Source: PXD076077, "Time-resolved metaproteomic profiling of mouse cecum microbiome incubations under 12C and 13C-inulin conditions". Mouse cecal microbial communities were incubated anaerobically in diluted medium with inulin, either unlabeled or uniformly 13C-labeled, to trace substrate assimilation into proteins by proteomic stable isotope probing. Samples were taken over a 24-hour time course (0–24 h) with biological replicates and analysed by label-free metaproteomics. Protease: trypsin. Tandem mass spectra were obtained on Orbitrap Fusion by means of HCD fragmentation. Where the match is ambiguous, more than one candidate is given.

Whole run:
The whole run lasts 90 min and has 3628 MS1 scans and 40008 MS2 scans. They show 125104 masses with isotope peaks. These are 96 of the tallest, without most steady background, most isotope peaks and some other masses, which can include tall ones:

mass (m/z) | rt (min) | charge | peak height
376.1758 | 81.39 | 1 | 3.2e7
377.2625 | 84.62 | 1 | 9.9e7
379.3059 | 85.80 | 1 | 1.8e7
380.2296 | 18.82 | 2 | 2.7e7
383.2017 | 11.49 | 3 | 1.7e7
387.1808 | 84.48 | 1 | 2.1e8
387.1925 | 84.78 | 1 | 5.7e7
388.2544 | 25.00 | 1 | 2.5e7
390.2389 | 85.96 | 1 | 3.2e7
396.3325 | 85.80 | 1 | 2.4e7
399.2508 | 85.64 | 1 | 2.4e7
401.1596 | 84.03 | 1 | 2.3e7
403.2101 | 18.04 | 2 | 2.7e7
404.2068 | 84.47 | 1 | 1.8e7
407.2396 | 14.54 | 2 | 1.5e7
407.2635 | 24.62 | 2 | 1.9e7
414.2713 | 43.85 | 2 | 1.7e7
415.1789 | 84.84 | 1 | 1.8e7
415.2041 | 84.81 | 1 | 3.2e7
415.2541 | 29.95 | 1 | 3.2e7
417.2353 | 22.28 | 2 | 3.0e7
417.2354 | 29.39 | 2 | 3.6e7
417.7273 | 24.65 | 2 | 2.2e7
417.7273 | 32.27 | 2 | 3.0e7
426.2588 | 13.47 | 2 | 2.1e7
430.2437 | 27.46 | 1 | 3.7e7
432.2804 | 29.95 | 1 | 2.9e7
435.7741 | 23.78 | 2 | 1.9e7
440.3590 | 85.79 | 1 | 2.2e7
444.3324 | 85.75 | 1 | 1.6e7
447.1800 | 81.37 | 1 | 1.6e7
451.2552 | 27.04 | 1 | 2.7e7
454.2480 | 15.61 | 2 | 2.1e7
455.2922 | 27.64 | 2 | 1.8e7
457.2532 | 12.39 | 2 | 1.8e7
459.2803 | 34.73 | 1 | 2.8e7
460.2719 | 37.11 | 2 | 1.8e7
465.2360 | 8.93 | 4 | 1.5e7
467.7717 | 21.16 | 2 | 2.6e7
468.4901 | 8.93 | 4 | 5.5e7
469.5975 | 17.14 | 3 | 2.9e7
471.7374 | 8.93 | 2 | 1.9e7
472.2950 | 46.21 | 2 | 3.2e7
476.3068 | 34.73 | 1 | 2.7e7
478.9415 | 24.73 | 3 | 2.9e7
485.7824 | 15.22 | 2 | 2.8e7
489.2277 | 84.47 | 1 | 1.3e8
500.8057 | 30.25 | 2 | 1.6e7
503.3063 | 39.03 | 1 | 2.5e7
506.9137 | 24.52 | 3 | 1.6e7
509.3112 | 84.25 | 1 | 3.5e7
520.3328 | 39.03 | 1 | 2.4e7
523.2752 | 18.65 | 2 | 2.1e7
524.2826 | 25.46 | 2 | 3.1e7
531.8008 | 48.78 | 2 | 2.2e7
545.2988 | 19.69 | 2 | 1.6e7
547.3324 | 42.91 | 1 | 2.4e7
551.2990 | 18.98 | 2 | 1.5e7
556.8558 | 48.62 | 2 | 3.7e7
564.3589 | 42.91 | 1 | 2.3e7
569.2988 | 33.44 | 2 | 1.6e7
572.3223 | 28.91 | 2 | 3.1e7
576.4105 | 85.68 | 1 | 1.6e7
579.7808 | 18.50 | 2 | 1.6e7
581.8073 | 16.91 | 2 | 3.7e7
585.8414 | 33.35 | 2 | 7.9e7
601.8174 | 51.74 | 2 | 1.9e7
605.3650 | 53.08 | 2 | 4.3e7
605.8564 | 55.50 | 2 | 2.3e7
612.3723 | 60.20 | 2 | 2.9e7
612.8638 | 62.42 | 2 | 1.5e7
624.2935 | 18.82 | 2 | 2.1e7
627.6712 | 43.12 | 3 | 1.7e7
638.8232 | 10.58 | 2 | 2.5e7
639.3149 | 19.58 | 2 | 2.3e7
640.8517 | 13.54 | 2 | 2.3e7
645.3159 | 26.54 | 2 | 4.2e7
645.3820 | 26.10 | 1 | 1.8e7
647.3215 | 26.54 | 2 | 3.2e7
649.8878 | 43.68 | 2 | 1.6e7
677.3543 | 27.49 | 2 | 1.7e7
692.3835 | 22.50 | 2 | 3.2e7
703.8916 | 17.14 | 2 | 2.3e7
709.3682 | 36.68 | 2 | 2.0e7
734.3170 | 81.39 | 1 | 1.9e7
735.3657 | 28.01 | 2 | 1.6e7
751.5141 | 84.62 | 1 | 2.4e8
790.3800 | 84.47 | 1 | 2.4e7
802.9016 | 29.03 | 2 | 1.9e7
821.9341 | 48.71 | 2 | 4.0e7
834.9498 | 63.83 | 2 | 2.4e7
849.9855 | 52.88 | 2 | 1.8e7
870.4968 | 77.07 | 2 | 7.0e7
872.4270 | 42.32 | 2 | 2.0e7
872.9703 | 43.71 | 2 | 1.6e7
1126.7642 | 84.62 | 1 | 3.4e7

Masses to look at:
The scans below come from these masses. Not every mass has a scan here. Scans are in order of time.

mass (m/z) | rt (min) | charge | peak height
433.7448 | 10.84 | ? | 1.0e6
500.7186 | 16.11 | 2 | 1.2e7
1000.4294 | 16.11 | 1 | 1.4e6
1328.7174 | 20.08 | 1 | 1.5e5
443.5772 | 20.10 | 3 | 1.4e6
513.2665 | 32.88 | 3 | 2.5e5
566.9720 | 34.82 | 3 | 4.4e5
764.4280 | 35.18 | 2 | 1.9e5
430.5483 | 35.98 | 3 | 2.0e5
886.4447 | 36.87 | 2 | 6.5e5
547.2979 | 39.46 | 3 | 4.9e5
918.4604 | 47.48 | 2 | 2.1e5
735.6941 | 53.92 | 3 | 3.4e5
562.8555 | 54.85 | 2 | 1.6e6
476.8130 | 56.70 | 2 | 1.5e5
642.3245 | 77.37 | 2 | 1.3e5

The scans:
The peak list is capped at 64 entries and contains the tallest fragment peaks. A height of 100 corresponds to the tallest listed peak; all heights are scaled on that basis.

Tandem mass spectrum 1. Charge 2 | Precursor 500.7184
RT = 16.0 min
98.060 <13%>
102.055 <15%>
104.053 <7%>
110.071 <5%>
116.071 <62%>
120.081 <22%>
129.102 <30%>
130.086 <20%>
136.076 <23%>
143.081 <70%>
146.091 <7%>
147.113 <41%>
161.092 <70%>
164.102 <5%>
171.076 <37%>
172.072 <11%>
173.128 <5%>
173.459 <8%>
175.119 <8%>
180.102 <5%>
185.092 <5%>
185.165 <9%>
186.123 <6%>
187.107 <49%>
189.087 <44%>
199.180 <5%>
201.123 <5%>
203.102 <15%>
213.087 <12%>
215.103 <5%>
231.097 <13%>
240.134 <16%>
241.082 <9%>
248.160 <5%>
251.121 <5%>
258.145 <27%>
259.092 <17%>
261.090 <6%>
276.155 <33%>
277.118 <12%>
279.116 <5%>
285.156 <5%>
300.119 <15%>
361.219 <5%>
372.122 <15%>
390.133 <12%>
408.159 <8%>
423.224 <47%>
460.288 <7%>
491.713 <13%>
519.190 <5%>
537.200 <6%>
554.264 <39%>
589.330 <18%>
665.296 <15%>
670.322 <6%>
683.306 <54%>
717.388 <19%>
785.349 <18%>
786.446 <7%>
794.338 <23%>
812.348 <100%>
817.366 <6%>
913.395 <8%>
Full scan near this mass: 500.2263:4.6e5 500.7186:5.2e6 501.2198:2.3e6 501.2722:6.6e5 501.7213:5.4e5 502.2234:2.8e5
Best hit: STEEMFEK
Certainty: very strong
Assigned peaks:
E immonium: 102.055
M immonium: 104.053
F immonium: 120.081
y1-H2O: 129.102
y1-NH3: 130.086
y1: 147.113
a2: 161.092
b2-H2O: 171.076
b2: 189.087
internal TE-CO: 203.102
internal TE-H2O: 213.087
internal TE: 231.097
internal EE-H2O: 241.082
internal MF-CO: 251.121
y2-H2O: 258.145
internal EE: 259.092
internal EM: 261.090
y2: 276.155
internal FE: 277.118
internal MF: 279.116
b3-H2O: 300.119
internal EEM-H2O: 372.122
internal EEM: 390.133
internal EMF: 408.159
y3: 423.224
precursor-H2O++: 491.713
internal EEMF: 537.200
y4: 554.264
y5-H2O: 665.296
y5: 683.306
y6-H2O: 794.338
y6: 812.348
y7: 913.395
Probable co-eluting peptide: GNIQEVVSR/2 at m/z 501.27, with b2 172.072, y1 175.119, b3 285.156, y3 361.219, y4 460.288, y5 589.330, y6 717.388

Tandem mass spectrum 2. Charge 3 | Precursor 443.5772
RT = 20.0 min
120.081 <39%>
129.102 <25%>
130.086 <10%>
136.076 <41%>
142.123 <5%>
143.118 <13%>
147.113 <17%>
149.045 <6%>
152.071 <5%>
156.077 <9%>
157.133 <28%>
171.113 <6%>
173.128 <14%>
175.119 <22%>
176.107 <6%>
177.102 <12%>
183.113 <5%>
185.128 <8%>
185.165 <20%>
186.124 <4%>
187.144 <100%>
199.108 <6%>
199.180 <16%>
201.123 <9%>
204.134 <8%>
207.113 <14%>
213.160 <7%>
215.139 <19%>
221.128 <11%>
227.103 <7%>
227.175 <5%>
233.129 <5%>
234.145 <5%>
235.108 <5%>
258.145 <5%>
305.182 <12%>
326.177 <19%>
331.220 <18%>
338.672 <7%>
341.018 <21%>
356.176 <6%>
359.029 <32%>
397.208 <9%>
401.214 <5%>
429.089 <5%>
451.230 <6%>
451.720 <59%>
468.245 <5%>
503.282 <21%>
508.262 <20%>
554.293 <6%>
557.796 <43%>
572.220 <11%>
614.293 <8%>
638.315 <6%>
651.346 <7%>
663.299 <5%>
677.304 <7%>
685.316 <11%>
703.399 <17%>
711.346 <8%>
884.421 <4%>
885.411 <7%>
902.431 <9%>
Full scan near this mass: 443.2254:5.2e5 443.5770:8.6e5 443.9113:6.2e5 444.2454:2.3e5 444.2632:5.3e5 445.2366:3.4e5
Best hit: TIVLPETEDRR
Certainty: very strong
Assigned peaks:
y1: 175.119
a2: 187.144
b2: 215.139
y2: 331.220
y5++: 338.672
y7++: 451.720
y8++: 508.262
y9++: 557.796
internal PETED: 572.220
y7-H2O: 884.421
y7-NH3: 885.411
y7: 902.431

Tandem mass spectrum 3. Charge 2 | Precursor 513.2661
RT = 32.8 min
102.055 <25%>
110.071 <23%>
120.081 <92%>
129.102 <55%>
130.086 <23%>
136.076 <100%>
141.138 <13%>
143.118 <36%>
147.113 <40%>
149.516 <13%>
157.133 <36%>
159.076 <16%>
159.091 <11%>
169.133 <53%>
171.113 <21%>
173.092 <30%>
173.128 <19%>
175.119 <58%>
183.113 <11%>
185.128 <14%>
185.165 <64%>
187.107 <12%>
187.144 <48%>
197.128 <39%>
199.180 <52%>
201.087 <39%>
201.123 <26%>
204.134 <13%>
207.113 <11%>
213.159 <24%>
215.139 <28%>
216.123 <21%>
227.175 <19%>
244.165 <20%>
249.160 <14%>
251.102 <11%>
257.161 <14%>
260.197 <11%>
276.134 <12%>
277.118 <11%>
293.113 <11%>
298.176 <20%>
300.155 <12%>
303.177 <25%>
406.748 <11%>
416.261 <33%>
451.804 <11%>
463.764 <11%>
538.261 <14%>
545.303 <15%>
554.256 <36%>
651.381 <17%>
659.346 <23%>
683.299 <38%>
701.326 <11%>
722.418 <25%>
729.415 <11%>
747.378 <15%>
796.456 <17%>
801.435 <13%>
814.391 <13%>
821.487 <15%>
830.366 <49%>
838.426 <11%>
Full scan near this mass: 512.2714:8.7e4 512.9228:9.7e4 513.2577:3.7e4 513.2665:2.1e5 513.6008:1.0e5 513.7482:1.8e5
Best hit: no reliable match

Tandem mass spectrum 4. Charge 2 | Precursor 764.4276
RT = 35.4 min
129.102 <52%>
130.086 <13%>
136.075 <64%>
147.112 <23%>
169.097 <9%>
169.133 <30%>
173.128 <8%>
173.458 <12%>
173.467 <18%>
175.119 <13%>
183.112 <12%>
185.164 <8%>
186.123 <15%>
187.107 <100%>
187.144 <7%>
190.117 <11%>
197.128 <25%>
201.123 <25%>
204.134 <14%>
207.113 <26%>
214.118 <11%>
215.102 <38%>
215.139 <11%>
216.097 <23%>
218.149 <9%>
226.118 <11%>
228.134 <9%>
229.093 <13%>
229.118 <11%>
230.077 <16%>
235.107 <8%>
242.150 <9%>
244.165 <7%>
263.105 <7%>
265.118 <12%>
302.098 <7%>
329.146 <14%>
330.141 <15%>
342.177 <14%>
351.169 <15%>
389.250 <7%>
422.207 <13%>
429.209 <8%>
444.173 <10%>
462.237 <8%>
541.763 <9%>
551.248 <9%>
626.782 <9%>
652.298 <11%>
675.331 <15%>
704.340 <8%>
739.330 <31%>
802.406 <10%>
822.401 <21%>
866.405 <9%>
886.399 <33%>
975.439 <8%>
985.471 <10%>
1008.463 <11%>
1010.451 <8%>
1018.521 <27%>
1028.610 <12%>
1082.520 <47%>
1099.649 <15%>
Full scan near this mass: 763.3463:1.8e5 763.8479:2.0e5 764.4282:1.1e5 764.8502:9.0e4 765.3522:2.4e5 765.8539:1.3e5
Best hit: TNNVAAAAQVGTVIAK
Certainty: strong
Assigned peaks:
y1-H2O: 129.102
y1-NH3: 130.086
y1: 147.112
y2-NH3: 201.123
b2: 216.097
y2: 218.149
b3: 330.141
b4: 429.209
y11: 1028.610
y12: 1099.649

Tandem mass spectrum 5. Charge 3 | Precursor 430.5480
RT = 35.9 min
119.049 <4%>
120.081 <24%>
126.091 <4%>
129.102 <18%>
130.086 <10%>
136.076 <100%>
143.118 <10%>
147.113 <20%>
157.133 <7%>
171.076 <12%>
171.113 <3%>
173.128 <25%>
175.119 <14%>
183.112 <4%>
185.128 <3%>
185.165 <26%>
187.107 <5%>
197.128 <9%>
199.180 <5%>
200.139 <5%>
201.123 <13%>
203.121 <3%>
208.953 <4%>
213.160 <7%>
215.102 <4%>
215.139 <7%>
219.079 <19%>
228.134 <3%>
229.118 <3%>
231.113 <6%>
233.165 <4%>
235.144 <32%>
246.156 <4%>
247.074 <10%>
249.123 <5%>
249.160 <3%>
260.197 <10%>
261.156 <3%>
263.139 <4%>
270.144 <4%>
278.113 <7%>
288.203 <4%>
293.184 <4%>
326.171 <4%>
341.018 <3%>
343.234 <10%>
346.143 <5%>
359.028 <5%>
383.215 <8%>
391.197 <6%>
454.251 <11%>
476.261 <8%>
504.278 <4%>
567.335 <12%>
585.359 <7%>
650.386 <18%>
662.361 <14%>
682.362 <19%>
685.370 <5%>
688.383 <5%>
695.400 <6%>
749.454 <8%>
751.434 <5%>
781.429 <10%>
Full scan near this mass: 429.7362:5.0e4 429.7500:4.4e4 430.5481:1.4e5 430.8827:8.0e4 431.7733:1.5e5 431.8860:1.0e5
Best hit: YVDMVDLAHAR
Certainty: very strong
Assigned peaks:
Y immonium: 136.076
y1: 175.119
a2: 235.144
y2: 246.156
b2: 263.139
internal VDM: 346.143
y3: 383.215
y4: 454.251
y5: 567.335
y6: 682.362
y7: 781.429

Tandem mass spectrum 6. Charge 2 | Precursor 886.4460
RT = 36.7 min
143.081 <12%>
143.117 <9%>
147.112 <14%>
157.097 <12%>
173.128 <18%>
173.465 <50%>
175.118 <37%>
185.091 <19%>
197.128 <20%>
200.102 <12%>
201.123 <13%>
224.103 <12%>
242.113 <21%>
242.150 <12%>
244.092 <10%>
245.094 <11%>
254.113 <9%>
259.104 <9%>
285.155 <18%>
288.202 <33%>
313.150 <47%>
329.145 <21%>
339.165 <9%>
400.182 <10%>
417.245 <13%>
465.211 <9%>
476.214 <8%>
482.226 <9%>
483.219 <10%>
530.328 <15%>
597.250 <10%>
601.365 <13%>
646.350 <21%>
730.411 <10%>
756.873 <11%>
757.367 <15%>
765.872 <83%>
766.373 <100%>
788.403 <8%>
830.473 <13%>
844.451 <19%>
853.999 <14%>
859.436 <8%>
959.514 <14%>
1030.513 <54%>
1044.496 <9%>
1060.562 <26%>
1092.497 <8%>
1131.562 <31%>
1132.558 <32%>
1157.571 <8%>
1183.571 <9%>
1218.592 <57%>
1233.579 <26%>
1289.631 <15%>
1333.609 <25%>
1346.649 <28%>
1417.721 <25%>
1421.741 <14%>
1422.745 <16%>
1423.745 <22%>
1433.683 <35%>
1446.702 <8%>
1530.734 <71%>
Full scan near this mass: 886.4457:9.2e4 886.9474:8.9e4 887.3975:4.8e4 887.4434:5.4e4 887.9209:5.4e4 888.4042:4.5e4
Best hit: AAVPSGASTGENEAIELR
Certainty: weak
Also possible: AAVPSGASTGENEALELR (weak)
I/L variants: identical fragment masses.
Assigned peaks under the best match:
b2: 143.081
internal PS-CO: 157.097
y1: 175.118
internal PS: 185.091
internal VP: 197.128
internal PSG-H2O: 224.103
internal PSG: 242.113
b3: 242.150
internal EN: 244.092
y2: 288.202
internal PSGA: 313.150
internal PSGAS: 400.182
y3: 417.245
y4: 530.328
y5: 601.365
y6: 730.411
y15-H2O++: 756.873
y15++: 765.872
y15++ isotope: 766.373
y7: 844.451
y9: 1030.513
y10: 1131.562
y10 isotope: 1132.558
y11: 1218.592
y12: 1289.631
y13: 1346.649
y14: 1433.683
y15: 1530.734

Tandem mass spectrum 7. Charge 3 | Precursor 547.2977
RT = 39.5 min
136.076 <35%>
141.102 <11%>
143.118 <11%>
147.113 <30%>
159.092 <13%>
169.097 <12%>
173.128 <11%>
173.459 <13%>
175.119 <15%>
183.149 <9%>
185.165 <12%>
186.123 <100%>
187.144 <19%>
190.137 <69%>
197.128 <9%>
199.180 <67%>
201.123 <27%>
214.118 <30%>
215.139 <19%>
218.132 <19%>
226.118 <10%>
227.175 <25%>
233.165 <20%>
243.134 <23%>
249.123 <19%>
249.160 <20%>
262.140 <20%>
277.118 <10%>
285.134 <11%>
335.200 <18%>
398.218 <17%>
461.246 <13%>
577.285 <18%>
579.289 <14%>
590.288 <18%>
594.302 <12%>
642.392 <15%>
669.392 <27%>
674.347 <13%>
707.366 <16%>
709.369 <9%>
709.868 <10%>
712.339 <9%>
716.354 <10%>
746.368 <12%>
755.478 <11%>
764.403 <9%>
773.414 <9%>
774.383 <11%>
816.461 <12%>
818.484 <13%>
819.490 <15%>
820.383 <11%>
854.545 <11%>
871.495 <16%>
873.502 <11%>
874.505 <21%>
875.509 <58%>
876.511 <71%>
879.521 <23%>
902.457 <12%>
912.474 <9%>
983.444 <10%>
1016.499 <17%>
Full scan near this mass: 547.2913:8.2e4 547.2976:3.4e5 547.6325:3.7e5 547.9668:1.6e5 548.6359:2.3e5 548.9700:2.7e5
Best hit: IILFHNGVIQQDDK
Certainty: very strong
Assigned peaks:
y1: 147.113
a2: 199.180
b2: 227.175
y2: 262.140
internal LFH: 398.218
y10++: 577.285
y12++: 707.366
y6: 746.368
b8-H2O: 876.511
y8: 902.457
y9: 1016.499

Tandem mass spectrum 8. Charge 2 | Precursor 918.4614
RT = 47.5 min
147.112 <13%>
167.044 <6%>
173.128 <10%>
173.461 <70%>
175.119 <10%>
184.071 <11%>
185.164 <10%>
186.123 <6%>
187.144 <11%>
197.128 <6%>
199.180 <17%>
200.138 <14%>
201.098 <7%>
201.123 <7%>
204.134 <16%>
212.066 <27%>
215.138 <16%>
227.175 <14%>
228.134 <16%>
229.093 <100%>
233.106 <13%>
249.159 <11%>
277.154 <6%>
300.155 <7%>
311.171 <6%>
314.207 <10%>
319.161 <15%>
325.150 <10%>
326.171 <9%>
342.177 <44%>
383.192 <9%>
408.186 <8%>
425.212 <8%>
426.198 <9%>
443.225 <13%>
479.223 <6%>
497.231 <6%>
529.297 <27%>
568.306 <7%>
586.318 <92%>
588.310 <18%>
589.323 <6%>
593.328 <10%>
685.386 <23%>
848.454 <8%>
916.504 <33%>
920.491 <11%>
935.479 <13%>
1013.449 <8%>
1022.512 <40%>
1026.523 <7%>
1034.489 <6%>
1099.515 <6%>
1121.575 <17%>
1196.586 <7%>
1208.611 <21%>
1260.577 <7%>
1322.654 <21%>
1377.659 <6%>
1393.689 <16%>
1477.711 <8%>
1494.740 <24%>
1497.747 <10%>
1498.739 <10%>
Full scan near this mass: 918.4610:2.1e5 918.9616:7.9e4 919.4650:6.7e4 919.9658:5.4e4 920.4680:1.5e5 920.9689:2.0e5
Best hit: NNITANSVSSYVGPLDGK
Certainty: very strong
Assigned peaks:
y1: 147.112
y2-H2O: 186.123
internal IT-CO: 187.144
internal IT-H2O: 197.128
internal NI-CO: 200.138
a2: 201.098
y2: 204.134
b2-NH3: 212.066
internal IT: 215.138
internal NI: 228.134
b2: 229.093
y3: 319.161
b3-NH3: 325.150
internal PLD: 326.171
b3: 342.177
internal GPLD: 383.192
b4-H2O: 425.212
b4-NH3: 426.198
b4: 443.225
b5-NH3: 497.231
y5: 529.297
y6-H2O: 568.306
y6: 586.318
y7: 685.386
y8: 848.454
y9: 935.479
y10: 1022.512
y11: 1121.575
y12: 1208.611
y13: 1322.654
y14: 1393.689
y15-NH3: 1477.711
y15: 1494.740

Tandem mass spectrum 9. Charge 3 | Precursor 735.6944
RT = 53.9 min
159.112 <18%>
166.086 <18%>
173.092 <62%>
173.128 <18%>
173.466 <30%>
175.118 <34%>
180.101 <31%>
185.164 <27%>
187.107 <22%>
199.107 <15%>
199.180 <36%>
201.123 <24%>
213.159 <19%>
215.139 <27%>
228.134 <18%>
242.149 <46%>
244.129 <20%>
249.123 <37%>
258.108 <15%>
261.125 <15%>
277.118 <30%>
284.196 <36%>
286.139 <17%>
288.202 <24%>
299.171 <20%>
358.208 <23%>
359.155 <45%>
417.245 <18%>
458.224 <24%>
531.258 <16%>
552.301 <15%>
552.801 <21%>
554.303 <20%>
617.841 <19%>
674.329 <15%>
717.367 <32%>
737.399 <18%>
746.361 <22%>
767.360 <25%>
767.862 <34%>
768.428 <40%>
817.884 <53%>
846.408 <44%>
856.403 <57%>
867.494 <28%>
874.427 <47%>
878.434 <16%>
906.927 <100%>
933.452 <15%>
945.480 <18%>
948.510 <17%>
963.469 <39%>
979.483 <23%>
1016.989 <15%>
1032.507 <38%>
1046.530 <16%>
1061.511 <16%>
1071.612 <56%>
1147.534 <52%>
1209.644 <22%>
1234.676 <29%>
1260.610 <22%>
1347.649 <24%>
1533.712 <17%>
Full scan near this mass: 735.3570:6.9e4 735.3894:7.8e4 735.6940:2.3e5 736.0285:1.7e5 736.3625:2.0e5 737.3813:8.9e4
Best hit: TAADVLTGESLDSVEYHEIR
Certainty: very strong
Assigned peaks:
b2: 173.092
y1: 175.118
b3: 244.129
internal AAD: 258.108
internal ADV: 286.139
y2: 288.202
b4: 359.155
y3: 417.245
b5: 458.224
y4: 554.303
y11++: 674.329
y5: 717.367
y13++: 767.360
y13++ isotope: 767.862
y14++: 817.884
y6: 846.408
y15++: 874.427
y7: 945.480
y18++: 1016.989
y8: 1032.507
y9: 1147.534
y11: 1347.649
y13: 1533.712

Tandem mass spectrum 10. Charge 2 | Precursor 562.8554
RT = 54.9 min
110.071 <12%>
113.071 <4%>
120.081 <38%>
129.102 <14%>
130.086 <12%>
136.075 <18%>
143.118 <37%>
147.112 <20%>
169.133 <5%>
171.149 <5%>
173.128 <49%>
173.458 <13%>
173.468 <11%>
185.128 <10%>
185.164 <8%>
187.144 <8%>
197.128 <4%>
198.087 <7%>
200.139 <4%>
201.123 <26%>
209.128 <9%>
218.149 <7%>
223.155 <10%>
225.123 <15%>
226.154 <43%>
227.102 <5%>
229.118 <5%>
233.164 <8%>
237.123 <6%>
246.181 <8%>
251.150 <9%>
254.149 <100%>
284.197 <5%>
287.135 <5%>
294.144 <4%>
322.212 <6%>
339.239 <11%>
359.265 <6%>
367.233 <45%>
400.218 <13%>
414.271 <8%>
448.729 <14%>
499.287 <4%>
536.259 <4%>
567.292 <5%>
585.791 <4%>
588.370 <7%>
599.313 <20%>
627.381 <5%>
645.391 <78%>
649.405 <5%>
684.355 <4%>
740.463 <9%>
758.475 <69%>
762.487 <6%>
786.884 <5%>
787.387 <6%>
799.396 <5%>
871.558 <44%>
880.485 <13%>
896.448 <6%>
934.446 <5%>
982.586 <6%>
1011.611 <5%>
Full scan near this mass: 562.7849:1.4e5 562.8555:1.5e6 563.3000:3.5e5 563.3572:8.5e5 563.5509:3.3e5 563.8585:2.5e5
Best hit: LAPAALASAIVK
Certainty: moderate
Assigned peaks:
y1-H2O: 129.102
y1-NH3: 130.086
y1: 147.112
b2: 185.128
y2: 246.181
y3: 359.265
y6: 588.370
y11: 1011.611

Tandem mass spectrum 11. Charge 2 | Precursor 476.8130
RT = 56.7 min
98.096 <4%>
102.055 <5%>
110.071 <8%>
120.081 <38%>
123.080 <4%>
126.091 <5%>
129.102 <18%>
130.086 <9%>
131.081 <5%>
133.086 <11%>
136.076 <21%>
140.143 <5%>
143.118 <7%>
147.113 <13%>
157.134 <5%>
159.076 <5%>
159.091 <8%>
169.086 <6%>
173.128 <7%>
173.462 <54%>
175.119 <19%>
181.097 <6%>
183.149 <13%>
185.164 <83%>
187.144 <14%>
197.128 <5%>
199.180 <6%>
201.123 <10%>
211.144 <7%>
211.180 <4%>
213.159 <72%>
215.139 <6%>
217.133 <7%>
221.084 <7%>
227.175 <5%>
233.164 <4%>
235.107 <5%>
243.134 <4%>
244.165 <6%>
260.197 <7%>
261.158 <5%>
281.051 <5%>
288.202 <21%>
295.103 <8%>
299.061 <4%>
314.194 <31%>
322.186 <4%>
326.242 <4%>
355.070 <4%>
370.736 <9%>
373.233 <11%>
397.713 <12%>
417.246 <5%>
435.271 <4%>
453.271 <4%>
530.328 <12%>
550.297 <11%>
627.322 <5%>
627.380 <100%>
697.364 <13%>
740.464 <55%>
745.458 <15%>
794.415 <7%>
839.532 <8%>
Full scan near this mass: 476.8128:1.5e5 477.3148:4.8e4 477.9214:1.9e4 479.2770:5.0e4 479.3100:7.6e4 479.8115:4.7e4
Best hit: IVLPIELR
Certainty: weak
Also possible: IVIPIELR (weak)
I/L variants: identical fragment masses.
Assigned peaks under the best match:
E immonium: 102.055
y1: 175.119
internal LP-CO: 183.149
a2: 185.164
internal LP: 211.144
b2: 213.159
internal IE-CO: 215.139
internal IE: 243.134
y2: 288.202
y5++: 314.194
b3: 326.242
y6++: 370.736
y3: 417.246
internal LPIE: 453.271
y4: 530.328
y5: 627.380
y6: 740.464
y7: 839.532

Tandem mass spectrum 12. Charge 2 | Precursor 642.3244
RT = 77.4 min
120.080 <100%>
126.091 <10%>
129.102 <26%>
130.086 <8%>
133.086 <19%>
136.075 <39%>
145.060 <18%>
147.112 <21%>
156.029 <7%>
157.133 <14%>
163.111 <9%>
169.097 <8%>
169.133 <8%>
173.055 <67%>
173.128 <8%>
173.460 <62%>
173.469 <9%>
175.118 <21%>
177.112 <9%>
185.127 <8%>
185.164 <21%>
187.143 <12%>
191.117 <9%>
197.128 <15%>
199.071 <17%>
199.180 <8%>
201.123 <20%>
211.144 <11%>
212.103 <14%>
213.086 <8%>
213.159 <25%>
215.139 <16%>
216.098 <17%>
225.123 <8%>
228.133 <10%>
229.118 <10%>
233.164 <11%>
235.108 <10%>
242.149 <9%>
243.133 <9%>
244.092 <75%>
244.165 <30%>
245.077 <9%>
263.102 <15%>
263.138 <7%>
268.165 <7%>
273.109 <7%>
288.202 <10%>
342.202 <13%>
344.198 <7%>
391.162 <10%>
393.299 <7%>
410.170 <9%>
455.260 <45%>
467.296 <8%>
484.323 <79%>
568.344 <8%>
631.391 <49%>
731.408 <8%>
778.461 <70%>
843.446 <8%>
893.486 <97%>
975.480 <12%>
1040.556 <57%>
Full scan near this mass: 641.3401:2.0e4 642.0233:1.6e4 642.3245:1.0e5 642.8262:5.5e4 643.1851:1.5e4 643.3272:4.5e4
Best hit: DGAFDFFPVLR
Certainty: very strong
Assigned peaks:
F immonium: 120.080
a2: 145.060
internal PV-CO: 169.133
b2: 173.055
y1: 175.118
internal VL-CO: 185.164
internal PV: 197.128
internal VL: 213.159
a3: 216.098
internal FD-CO: 235.108
b3: 244.092
internal FD: 263.102
y2: 288.202
internal FPV: 344.198
b4: 391.162
internal FDF: 410.170
y4-NH3: 467.296
y4: 484.323
y5: 631.391
y6: 778.461
y7: 893.486
y8: 1040.556

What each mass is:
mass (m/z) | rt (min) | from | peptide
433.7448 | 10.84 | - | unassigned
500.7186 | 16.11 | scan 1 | STEEMFEK
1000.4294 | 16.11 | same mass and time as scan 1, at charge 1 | STEEMFEK
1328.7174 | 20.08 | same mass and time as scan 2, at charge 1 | TIVLPETEDRR
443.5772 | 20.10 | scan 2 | TIVLPETEDRR
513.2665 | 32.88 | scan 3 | unassigned
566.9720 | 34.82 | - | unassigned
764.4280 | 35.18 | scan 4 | TNNVAAAAQVGTVIAK
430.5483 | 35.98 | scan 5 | YVDMVDLAHAR
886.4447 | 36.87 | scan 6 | AAVPSGASTGENEAIELR (I or L uncertain)
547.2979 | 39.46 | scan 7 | IILFHNGVIQQDDK
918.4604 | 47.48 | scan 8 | NNITANSVSSYVGPLDGK
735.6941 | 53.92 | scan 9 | TAADVLTGESLDSVEYHEIR
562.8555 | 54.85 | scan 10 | LAPAALASAIVK (uncertain)
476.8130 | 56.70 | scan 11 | IVLPIELR (I or L uncertain)
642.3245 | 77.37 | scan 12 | DGAFDFFPVLR